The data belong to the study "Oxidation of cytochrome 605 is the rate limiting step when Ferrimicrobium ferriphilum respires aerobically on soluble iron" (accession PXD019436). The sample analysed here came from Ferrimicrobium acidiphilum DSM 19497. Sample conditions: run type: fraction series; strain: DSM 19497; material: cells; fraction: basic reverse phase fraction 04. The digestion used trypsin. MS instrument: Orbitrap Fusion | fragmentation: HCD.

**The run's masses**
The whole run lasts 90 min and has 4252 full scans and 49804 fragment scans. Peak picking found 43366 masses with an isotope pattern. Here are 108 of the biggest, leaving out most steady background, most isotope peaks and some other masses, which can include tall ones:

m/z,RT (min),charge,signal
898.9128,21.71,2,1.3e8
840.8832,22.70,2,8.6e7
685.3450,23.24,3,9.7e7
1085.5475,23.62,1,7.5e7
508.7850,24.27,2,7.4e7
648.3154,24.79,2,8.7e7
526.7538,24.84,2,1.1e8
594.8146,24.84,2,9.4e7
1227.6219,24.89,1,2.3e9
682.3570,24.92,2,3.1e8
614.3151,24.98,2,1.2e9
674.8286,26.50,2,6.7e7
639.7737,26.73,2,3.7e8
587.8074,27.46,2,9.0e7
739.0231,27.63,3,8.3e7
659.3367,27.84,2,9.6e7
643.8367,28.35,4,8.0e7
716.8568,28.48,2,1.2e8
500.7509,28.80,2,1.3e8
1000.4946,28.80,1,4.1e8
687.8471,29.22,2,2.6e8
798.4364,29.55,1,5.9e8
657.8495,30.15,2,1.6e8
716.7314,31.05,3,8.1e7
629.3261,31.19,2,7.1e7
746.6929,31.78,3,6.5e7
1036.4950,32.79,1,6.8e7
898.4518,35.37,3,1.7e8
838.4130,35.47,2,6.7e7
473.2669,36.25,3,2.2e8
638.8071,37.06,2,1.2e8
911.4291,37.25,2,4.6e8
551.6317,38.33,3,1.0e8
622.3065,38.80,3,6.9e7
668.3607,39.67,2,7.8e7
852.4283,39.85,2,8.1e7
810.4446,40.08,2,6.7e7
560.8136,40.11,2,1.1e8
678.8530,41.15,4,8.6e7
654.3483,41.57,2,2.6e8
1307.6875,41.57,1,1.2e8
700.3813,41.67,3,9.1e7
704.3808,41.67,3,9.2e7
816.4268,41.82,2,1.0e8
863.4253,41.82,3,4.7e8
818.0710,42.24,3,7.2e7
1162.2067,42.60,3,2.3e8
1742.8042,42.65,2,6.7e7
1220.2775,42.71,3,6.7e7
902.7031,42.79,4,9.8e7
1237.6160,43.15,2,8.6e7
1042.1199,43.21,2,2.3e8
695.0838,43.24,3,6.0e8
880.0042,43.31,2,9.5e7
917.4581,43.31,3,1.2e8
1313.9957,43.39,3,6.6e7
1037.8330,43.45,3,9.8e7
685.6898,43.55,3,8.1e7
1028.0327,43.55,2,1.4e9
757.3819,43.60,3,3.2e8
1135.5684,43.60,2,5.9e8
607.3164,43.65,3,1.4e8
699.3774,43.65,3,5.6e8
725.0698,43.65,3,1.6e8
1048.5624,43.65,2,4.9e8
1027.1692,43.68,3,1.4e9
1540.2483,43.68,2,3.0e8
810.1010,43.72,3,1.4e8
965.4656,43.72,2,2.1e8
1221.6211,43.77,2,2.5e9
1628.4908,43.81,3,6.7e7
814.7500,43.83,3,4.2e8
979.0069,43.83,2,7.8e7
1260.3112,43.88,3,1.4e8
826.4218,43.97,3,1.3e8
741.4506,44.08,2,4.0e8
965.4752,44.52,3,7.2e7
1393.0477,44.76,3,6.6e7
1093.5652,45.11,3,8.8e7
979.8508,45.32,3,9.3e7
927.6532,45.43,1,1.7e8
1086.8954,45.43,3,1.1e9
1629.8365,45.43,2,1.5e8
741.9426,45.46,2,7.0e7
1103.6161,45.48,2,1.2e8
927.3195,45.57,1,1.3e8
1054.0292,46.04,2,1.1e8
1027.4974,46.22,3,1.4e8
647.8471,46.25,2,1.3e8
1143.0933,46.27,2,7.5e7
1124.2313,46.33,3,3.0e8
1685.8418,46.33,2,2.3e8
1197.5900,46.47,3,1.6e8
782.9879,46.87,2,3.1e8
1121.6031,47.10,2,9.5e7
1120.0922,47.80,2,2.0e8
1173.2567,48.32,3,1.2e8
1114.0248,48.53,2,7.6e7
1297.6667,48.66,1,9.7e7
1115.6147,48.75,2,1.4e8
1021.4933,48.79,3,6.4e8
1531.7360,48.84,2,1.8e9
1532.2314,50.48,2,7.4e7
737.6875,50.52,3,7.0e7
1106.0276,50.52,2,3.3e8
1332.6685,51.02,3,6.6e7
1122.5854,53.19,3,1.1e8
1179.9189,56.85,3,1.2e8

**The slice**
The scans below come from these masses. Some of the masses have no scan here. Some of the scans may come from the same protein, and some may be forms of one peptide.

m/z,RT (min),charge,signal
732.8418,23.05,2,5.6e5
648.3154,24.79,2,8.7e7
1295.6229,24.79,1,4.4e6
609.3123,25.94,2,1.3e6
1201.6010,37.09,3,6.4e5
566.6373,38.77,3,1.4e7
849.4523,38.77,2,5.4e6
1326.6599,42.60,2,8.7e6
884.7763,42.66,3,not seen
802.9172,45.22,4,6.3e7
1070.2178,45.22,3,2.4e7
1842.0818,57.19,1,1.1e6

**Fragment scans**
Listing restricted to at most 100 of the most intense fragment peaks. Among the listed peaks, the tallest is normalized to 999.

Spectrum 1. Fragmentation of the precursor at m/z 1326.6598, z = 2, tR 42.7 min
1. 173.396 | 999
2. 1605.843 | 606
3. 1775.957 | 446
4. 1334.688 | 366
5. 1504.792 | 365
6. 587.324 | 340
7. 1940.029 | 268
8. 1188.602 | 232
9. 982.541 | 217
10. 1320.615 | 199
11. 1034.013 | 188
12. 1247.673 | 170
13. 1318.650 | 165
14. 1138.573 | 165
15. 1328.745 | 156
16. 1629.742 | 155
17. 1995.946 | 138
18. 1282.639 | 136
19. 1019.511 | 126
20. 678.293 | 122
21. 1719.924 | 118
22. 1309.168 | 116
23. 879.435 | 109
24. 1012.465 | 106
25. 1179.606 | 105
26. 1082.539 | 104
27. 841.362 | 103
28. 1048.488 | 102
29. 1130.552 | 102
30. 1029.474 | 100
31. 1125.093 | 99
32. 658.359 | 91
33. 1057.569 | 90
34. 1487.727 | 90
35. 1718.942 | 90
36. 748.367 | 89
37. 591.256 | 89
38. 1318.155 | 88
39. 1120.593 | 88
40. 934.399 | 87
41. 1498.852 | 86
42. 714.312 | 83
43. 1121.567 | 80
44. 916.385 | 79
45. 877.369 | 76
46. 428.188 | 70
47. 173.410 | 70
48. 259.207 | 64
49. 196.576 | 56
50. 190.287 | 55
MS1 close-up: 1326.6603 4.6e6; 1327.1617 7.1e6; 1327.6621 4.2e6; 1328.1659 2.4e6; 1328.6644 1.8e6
Peptide candidates: {"FAGSTYSYGITGLSGAHPLNAPIVGMA": 0.90}
Protein: SCP domain-containing protein (FEAC_26540, A0A0D8FR53)
Fragment annotation: 587.324 -> y6, 658.359 -> y7, 714.312 -> b7, 877.369 -> b8, 916.385 -> b9-H2O, 934.399 -> b9, 982.541 -> y10, 1029.474 -> b10-H2O, 1138.573 -> b23²⁺, 1179.606 -> b24-NH3²⁺, 1247.673 -> y13, 1318.155 -> p-NH3²⁺, 1318.650 -> b13, 1334.688 -> y14, 1504.792 -> y16, 1605.843 -> y17, 1718.942 -> y18, 1775.957 -> y19

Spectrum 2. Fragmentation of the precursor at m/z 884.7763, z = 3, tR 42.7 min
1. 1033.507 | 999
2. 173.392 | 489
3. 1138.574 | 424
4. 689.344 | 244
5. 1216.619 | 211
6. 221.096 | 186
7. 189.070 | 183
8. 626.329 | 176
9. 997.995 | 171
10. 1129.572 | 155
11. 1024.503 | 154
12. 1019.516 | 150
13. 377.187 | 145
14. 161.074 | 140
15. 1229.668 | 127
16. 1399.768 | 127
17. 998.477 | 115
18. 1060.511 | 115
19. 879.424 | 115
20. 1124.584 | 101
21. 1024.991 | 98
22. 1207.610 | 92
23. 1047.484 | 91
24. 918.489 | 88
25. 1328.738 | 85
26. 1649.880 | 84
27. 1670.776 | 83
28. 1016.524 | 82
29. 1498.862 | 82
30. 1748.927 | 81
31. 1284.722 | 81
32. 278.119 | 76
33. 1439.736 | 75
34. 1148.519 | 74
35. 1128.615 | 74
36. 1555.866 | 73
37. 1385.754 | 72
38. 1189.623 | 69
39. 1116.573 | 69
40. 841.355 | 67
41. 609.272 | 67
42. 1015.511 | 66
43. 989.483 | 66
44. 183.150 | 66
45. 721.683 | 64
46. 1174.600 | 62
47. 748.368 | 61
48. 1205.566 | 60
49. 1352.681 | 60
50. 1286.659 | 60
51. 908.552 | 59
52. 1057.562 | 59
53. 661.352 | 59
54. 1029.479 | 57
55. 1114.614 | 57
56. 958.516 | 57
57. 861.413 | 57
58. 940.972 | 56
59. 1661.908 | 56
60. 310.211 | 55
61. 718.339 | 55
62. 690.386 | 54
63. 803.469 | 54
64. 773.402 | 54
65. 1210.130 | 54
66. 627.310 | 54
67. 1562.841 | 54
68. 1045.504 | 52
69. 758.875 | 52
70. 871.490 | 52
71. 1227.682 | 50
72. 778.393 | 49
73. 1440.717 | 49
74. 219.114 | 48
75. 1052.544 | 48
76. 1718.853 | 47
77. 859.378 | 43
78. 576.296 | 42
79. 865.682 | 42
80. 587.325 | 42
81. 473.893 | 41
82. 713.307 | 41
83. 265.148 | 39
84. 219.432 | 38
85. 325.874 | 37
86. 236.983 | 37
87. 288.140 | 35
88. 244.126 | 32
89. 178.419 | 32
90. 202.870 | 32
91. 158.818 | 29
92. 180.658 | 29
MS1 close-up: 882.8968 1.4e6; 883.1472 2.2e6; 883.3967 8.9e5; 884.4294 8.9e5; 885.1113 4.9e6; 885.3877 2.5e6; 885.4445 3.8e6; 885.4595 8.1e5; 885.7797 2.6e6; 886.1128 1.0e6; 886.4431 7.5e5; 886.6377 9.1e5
Peptide candidates: {"FAGSTYSYGITGLSGAHPLNAPIVGMA": 0.90}
Protein: SCP domain-containing protein (FEAC_26540, A0A0D8FR53)
Fragment annotation: 219.114 -> b2, 221.096 -> y2, 278.119 -> y3, 288.140 -> internal-VGM, 310.211 -> internal-PIV, 377.187 -> y4, 587.325 -> y6, 609.272 -> b6-H2O, 859.378 -> b8-H2O, 940.972 -> b19²⁺, 989.483 -> b20-NH3²⁺, 997.995 -> b20²⁺, 1024.503 -> b21-H2O²⁺, 1024.991 -> b21-NH3²⁺, 1029.479 -> b10-H2O, 1033.507 -> b21²⁺, 1047.484 -> b10, 1129.572 -> b23-H2O²⁺, 1138.574 -> b23²⁺, 1148.519 -> b11, 1205.566 -> b12, 1207.610 -> b25-H2O²⁺, 1216.619 -> b25²⁺, 1670.776 -> b17

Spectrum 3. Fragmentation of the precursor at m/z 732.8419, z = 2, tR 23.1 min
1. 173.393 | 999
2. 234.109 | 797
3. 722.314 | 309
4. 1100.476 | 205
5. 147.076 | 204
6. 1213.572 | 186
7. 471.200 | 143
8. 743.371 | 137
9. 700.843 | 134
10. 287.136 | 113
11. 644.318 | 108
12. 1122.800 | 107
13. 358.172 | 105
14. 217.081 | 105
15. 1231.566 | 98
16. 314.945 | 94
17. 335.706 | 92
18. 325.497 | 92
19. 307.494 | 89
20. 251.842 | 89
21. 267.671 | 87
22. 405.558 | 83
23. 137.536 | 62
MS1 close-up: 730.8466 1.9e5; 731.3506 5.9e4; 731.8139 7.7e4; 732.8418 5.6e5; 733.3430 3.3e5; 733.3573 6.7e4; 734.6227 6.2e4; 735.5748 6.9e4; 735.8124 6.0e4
Peptide candidates: {"ASQATGGAVGC(cam)GTISQ": 0.90}
Protein: Foldase protein PrsA (prsA, A0A0D8FUV8)
Fragment annotation: 147.076 -> y1, 217.081 -> y2-NH3, 234.109 -> y2, 287.136 -> b3, 358.172 -> b4, 722.314 -> y7, 743.371 -> b9, 1100.476 -> b13-H2O, 1213.572 -> b14-H2O, 1231.566 -> b14

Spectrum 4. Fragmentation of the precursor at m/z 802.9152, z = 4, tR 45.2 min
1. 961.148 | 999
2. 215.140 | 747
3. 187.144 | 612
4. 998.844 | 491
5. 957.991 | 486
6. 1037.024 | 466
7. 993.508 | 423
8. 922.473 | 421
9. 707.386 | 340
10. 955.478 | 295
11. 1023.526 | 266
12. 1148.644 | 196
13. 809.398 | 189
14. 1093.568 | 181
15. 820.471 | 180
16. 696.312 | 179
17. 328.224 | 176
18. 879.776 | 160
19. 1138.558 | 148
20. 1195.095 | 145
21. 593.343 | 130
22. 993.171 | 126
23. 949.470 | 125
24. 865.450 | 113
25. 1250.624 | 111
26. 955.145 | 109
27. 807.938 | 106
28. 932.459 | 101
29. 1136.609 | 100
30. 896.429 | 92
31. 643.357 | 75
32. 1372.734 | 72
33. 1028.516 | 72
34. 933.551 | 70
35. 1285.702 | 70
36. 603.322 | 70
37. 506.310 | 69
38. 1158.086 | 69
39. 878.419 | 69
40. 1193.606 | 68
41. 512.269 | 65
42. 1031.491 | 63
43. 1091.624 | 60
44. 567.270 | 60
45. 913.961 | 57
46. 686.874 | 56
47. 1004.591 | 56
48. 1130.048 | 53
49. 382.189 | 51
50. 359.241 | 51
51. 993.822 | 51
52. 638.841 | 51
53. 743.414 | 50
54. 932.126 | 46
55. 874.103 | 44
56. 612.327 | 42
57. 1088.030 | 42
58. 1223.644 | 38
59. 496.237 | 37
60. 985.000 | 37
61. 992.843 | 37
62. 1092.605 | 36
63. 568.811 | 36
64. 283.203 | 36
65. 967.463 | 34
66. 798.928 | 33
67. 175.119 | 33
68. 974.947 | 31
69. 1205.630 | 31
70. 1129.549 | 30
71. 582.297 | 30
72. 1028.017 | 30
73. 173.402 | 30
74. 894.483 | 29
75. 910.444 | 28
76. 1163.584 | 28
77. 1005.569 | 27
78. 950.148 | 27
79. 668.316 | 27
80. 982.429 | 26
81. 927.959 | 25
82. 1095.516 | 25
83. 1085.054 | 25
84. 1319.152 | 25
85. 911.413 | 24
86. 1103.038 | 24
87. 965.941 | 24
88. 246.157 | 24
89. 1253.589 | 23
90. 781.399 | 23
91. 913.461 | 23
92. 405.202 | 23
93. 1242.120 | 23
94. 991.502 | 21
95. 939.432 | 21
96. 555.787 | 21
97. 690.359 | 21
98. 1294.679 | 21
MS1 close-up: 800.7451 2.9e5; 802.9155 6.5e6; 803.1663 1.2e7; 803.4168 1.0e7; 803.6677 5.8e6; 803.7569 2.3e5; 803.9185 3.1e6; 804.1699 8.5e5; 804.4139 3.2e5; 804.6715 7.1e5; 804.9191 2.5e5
Peptide candidates: {"TLIPFHNAELSAANDELSHGSALLNSFLAR": 0.99}
Protein: Foldase protein PrsA (prsA, A0A0D8FUV8)
Fragment annotation: 175.119 -> y1, 187.144 -> a2, 215.140 -> b2, 246.157 -> y2, 328.224 -> b3, 359.241 -> y3, 382.189 -> internal-PFH, 506.310 -> y4, 512.269 -> b9²⁺, 567.270 -> internal-PFHNA, 568.811 -> b10²⁺, 593.343 -> y5, 603.322 -> b11-H2O²⁺, 612.327 -> b11²⁺, 638.841 -> b12-H2O²⁺, 643.357 -> y12²⁺, 686.874 -> y13²⁺, 690.359 -> y6-NH3, 696.312 -> internal-PFHNAE, 707.386 -> y6, 743.414 -> y14²⁺, 798.928 -> y15-H2O²⁺, 807.938 -> y15²⁺, 820.471 -> y7, 865.450 -> y16²⁺, 879.776 -> y25³⁺, 894.483 -> b8, 910.444 -> b17-NH3²⁺, 913.461 -> y17-H2O²⁺, 913.961 -> y17-NH3²⁺, 922.473 -> y17²⁺, 933.551 -> y8, 949.470 -> y18-NH3²⁺, 957.991 -> y18²⁺, 961.148 -> y27³⁺, 985.000 -> y19-NH3²⁺, 993.508 -> y19²⁺, 998.844 -> y28³⁺, 1004.591 -> y9, 1023.526 -> b9, 1028.017 -> y20-H2O²⁺, 1028.516 -> y20-NH3²⁺, 1037.024 -> y20²⁺, 1085.054 -> y21-NH3²⁺, 1091.624 -> y10, 1093.568 -> y21²⁺, 1103.038 -> b21²⁺, 1129.549 -> b22-H2O²⁺, 1130.048 -> b22-NH3²⁺, 1136.609 -> b10, 1138.558 -> b22²⁺, 1148.644 -> y11, 1158.086 -> y22²⁺, 1193.606 -> y23²⁺, 1195.095 -> b23²⁺, 1205.630 -> b11-H2O, 1223.644 -> b11, 1242.120 -> y24-NH3²⁺, 1250.624 -> y24²⁺, 1285.702 -> y12, 1294.679 -> b12, 1319.152 -> y25²⁺, 1372.734 -> y13

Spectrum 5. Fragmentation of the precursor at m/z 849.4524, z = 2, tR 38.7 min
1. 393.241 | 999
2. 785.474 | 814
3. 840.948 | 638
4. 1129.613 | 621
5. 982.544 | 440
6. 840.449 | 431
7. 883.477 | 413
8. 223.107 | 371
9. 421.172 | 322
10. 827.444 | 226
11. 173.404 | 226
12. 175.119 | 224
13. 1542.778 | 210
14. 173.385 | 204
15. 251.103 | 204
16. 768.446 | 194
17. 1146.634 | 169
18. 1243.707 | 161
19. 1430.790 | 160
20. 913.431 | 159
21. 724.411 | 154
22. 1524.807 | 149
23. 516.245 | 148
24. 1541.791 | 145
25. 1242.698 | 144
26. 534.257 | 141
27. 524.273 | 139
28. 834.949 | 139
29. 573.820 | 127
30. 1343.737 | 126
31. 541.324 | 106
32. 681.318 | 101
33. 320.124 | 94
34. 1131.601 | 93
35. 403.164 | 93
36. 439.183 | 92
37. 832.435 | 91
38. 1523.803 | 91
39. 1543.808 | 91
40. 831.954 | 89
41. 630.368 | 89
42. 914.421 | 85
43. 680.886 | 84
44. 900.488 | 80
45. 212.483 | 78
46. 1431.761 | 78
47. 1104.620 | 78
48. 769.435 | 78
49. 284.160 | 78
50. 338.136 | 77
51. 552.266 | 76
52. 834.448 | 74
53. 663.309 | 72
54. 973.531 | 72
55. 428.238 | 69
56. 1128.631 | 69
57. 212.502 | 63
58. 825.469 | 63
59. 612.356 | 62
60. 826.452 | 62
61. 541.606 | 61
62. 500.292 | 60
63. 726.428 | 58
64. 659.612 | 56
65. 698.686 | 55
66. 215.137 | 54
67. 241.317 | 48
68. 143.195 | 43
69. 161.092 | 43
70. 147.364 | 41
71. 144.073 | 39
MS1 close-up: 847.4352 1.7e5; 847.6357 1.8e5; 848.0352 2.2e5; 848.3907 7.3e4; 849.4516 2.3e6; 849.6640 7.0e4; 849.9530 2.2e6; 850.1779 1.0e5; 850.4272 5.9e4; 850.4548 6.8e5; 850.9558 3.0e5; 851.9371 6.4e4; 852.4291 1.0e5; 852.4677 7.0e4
Peptide candidates: {"SYSTLFVDNILNRR": 0.99}
Protein: Foldase protein PrsA (prsA, A0A0D8FUV8)
Fragment annotation: 175.119 -> y1, 215.137 -> internal-TL, 223.107 -> a2, 251.103 -> b2, 320.124 -> b3-H2O, 338.136 -> b3, 421.172 -> b4-H2O, 428.238 -> y3-NH3, 439.183 -> b4, 500.292 -> y8²⁺, 524.273 -> a5, 534.257 -> b5-H2O, 541.324 -> y4-NH3, 552.266 -> b5, 573.820 -> y9²⁺, 630.368 -> y10²⁺, 680.886 -> y11²⁺, 681.318 -> b6-H2O, 724.411 -> y12²⁺, 768.446 -> y6-NH3, 785.474 -> y6, 840.449 -> p-H2O²⁺, 840.948 -> p-NH3²⁺, 883.477 -> y7-NH3, 900.488 -> y7, 913.431 -> b8, 982.544 -> y8-NH3, 1128.631 -> y9-H2O, 1129.613 -> y9-NH3, 1146.634 -> y9, 1242.698 -> y10-NH3, 1243.707 -> y10-NH3 M+1, 1343.737 -> y11-NH3, 1430.790 -> y12-NH3, 1523.803 -> b13, 1524.807 -> b13 M+1

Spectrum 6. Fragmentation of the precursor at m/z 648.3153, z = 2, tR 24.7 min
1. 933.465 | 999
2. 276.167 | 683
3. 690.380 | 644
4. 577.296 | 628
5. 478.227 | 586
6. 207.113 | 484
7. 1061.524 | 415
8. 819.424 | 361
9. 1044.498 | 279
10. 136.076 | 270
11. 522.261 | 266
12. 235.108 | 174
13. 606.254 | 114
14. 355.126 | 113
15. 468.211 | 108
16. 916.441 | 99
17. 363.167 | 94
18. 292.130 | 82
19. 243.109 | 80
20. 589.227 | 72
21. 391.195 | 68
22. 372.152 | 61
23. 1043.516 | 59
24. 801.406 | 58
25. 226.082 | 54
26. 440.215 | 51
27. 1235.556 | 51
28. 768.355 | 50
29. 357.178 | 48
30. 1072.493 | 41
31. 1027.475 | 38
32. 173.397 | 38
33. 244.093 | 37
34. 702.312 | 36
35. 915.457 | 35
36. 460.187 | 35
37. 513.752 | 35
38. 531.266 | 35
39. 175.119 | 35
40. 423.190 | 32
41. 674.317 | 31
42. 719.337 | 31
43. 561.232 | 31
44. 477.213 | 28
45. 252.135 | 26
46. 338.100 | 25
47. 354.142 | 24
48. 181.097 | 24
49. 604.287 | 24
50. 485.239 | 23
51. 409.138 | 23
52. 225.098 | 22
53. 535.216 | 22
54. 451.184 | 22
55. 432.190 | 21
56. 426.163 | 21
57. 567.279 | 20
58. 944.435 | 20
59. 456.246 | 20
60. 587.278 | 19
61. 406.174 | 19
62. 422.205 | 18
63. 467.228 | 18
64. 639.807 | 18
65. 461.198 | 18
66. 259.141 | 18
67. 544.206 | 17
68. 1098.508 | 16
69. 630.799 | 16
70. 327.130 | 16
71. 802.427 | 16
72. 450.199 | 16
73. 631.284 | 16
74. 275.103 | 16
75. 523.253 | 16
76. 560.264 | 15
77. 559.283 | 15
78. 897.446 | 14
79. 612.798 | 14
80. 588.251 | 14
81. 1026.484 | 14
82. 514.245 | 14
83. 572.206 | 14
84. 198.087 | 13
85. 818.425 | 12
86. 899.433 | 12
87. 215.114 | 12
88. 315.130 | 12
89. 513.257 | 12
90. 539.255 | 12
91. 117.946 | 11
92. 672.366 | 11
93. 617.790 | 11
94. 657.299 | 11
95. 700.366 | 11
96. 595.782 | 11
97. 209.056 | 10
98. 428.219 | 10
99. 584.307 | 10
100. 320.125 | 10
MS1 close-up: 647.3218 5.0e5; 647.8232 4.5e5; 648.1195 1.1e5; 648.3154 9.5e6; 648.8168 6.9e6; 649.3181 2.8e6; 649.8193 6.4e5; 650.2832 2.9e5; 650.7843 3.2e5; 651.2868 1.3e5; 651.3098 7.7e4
Peptide candidates: {"AYQNQ(deam)LVSDTR": 0.99}
Protein: Foldase protein PrsA (prsA, A0A0D8FUV8)
Fragment annotation: 136.076 -> immonium Y, 175.119 -> y1, 207.113 -> a2, 215.114 -> internal-QN-CO, 235.108 -> b2, 243.109 -> internal-QN, 244.093 -> internal-NQ(deam), 259.141 -> y2-NH3, 276.167 -> y2, 292.130 -> internal-YQ, 357.178 -> internal-NQ(deam)L, 363.167 -> b3, 372.152 -> internal-QNQ(deam), 391.195 -> y3, 406.174 -> internal-YQN, 456.246 -> internal-NQ(deam)LV, 460.187 -> b4-NH3, 461.198 -> y4-NH3, 477.213 -> b4, 478.227 -> y4, 485.239 -> internal-QNQ(deam)L, 522.261 -> y9-H2O²⁺, 531.266 -> y9²⁺, 535.216 -> internal-YQNQ(deam), 559.283 -> y5-H2O, 560.264 -> y5-NH3, 577.296 -> y5, 589.227 -> b5-NH3, 604.287 -> y10-NH3²⁺, 606.254 -> b5, 612.798 -> y10²⁺, 639.807 -> p-NH3²⁺, 672.366 -> y6-H2O, 690.380 -> y6, 702.312 -> b6-NH3, 719.337 -> b6, 801.406 -> y7-H2O, 819.424 -> y7, 915.457 -> y8-H2O, 916.441 -> y8-NH3, 933.465 -> y8, 1043.516 -> y9-H2O, 1044.498 -> y9-NH3, 1061.524 -> y9

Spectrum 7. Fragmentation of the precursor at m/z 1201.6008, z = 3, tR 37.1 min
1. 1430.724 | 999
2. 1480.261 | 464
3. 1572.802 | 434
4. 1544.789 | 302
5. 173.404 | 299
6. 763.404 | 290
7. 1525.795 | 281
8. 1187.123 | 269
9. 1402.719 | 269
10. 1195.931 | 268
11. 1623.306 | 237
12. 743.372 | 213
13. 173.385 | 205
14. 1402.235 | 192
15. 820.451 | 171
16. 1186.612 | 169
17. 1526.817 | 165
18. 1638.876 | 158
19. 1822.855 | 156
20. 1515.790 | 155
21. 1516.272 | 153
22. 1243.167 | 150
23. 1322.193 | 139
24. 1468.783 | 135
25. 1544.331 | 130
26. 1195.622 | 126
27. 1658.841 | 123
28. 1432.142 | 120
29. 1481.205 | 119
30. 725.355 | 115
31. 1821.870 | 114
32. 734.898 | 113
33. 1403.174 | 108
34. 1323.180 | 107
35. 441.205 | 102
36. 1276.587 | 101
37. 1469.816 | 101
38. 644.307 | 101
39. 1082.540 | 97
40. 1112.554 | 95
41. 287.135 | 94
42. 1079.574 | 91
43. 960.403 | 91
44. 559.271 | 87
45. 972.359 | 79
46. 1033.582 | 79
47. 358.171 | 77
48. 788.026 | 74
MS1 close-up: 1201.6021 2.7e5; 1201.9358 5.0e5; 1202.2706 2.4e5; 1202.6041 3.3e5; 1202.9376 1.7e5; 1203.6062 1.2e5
Against scan 3, this peptide measures about 2138.11 Da heavier. Shared peaks include scan 3's b3, b4 and b9.
Peptide candidates: {"ASQATGGAVGC(cam)GTISQYQQVLGPNYTHAVETLPVK": 0.90}
Protein: Foldase protein PrsA (prsA, A0A0D8FUV8)
Fragment annotation: 287.135 -> b3, 358.171 -> b4, 441.205 -> b5-H2O, 644.307 -> b8, 725.355 -> b9-H2O, 734.898 -> y13²⁺, 743.372 -> b9, 763.404 -> y14²⁺, 960.403 -> b11, 1186.612 -> y21²⁺, 1187.123 -> y21²⁺ M+1, 1195.622 -> p-H2O³⁺, 1195.931 -> p-NH3³⁺, 1243.167 -> y22²⁺, 1322.193 -> y24²⁺, 1402.235 -> y25²⁺, 1430.724 -> y26²⁺, 1468.783 -> y13, 1480.261 -> y27²⁺, 1515.790 -> y28²⁺, 1525.795 -> y14, 1572.802 -> y30²⁺, 1623.306 -> y31²⁺, 1638.876 -> y15, 1658.841 -> y32²⁺

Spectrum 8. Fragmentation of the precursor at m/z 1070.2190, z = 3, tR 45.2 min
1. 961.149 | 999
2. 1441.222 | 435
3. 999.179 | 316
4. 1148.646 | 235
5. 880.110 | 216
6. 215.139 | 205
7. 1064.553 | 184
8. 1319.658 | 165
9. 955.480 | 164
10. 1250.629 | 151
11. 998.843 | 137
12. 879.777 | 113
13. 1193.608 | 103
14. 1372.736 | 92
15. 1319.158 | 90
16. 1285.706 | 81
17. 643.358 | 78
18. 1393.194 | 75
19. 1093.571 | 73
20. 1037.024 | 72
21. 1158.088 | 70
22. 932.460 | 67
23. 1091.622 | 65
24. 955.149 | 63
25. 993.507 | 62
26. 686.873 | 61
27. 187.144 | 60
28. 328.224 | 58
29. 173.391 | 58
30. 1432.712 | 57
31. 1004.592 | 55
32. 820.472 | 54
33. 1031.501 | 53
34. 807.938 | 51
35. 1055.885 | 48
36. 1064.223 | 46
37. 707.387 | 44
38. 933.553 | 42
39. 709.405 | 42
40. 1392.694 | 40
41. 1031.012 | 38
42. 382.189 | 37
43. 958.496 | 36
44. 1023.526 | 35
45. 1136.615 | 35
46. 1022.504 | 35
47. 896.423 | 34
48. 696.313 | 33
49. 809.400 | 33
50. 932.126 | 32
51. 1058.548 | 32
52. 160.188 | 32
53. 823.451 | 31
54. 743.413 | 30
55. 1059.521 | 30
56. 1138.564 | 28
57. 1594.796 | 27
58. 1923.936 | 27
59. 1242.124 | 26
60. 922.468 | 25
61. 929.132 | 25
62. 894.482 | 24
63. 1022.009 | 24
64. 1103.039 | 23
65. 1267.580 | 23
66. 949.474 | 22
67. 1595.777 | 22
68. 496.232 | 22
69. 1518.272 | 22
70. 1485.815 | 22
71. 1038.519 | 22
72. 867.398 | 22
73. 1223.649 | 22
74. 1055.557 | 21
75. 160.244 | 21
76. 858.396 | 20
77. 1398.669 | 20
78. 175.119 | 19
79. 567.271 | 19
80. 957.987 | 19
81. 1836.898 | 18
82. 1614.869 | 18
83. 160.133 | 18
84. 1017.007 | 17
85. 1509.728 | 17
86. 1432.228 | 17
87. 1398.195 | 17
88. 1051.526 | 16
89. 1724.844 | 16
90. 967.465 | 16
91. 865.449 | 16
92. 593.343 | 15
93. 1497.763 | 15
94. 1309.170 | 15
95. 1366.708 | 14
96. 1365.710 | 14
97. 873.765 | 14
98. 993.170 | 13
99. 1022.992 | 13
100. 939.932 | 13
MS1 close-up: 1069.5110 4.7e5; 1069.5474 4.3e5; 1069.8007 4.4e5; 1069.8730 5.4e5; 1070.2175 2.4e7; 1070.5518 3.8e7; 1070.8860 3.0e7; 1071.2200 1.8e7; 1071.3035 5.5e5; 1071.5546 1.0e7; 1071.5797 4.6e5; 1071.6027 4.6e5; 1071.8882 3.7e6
Same neutral mass as scan 4, in a different charge state and at about the same time. Shared peaks include scan 4's y20²⁺, y21²⁺, y22²⁺, y23²⁺, y24²⁺, y25²⁺, y27³⁺ and y28³⁺.
Peptide candidates: {"TLIPFHNAELSAANDELSHGSALLNSFLAR": 0.99}
Protein: Foldase protein PrsA (prsA, A0A0D8FUV8)
Fragment annotation: 175.119 -> y1, 187.144 -> a2, 215.139 -> b2, 328.224 -> b3, 382.189 -> internal-PFH, 496.232 -> internal-PFHN, 567.271 -> internal-PFHNA, 593.343 -> y5, 643.358 -> y12²⁺, 686.873 -> y13²⁺, 696.313 -> internal-PFHNAE, 707.387 -> y6, 709.405 -> b6, 743.413 -> y14²⁺, 807.938 -> y15²⁺, 820.472 -> y7, 823.451 -> b7, 865.449 -> y16²⁺, 894.482 -> b8, 922.468 -> y17²⁺, 933.553 -> y8, 949.474 -> y18-NH3²⁺, 957.987 -> y18²⁺, 958.496 -> y18²⁺ M+1, 961.149 -> y27³⁺, 993.507 -> y19²⁺, 998.843 -> y28³⁺, 999.179 -> y28³⁺ M+1, 1004.592 -> y9, 1022.009 -> b19-H2O²⁺, 1022.504 -> b19-NH3²⁺, 1023.526 -> b9, 1031.012 -> b19²⁺, 1037.024 -> y20²⁺, 1059.521 -> b20²⁺, 1064.223 -> p-H2O³⁺, 1064.553 -> p-NH3³⁺, 1091.622 -> y10, 1093.571 -> y21²⁺, 1103.039 -> b21²⁺, 1136.615 -> b10, 1138.564 -> b22²⁺, 1148.646 -> y11, 1158.088 -> y22²⁺, 1193.608 -> y23²⁺, 1223.649 -> b11, 1242.124 -> y24-NH3²⁺, 1250.629 -> y24²⁺, 1285.706 -> y12, 1319.158 -> y25²⁺, 1319.658 -> y25²⁺ M+1, 1365.710 -> b13, 1366.708 -> b13 M+1, 1372.736 -> y13, 1392.694 -> y26²⁺, 1393.194 -> y26²⁺ M+1, 1432.228 -> y27-H2O²⁺, 1432.712 -> y27-NH3²⁺, 1441.222 -> y27²⁺, 1485.815 -> y14, 1497.763 -> y28²⁺, 1594.796 -> b15, 1614.869 -> y15, 1836.898 -> b17, 1923.936 -> b18

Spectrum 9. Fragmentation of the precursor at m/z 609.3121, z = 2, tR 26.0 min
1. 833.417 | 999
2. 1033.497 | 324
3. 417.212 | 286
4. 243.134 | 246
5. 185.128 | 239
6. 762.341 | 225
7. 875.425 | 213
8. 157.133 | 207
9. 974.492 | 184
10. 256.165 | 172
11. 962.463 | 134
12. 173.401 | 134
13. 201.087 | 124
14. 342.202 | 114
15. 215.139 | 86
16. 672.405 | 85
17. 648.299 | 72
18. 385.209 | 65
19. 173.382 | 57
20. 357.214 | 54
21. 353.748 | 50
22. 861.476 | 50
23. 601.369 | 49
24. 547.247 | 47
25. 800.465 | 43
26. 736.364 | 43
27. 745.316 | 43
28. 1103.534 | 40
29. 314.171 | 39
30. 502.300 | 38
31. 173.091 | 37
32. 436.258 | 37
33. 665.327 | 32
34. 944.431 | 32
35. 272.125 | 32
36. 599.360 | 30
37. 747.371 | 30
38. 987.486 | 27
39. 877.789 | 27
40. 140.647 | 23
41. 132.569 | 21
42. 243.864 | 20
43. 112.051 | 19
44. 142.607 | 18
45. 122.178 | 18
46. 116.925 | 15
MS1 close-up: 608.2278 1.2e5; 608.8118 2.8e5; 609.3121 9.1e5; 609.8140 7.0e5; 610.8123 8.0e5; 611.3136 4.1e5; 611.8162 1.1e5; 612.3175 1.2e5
Peptide candidates: {"ALAEPANDAAFK": 0.99}
Protein: Hyaluronan synthase (hyaD1, A0A0D8FVD0)
Fragment annotation: 157.133 -> a2, 173.091 -> internal-AE-CO, 185.128 -> b2, 201.087 -> internal-AE, 256.165 -> b3, 314.171 -> internal-LAE, 357.214 -> a4, 385.209 -> b4, 417.212 -> y8²⁺, 436.258 -> y4, 648.299 -> y6-NH3, 665.327 -> y6, 736.364 -> y7, 833.417 -> y8, 962.463 -> y9, 1033.497 -> y10
Apparently also in the isolation window: SDSQQAVDVLR [z=2] - 502.300 -> y4, 601.369 -> y5, 672.405 -> y6, 800.465 -> y7

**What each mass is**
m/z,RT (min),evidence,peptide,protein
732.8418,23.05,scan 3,ASQATGGAVGC(cam)GTISQ,prsA
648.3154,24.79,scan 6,AYQNQ(deam)LVSDTR,prsA
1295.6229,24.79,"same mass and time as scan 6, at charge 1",AYQNQ(deam)LVSDTR,prsA
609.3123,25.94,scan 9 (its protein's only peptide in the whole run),ALAEPANDAAFK,hyaD1 (rests on one peptide)
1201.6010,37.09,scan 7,ASQATGGAVGC(cam)GTISQYQQVLGPNYTHAVETLPVK,prsA
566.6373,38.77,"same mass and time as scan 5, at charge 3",SYSTLFVDNILNRR,prsA
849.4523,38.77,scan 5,SYSTLFVDNILNRR,prsA
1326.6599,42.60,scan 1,FAGSTYSYGITGLSGAHPLNAPIVGMA,SCP domain-containing protein (A0A0D8FR53)
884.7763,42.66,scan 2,FAGSTYSYGITGLSGAHPLNAPIVGMA,SCP domain-containing protein (A0A0D8FR53)
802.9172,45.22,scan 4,TLIPFHNAELSAANDELSHGSALLNSFLAR,prsA
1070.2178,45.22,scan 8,TLIPFHNAELSAANDELSHGSALLNSFLAR,prsA
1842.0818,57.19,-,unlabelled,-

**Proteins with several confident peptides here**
- Scans 3, 4, 5, 6, 7 and 8: 5 peptides of Foldase protein PrsA (prsA, A0A0D8FUV8). These scans cover residues 70-83, 128-138, 209-243 and 264-293 of its 339 residues.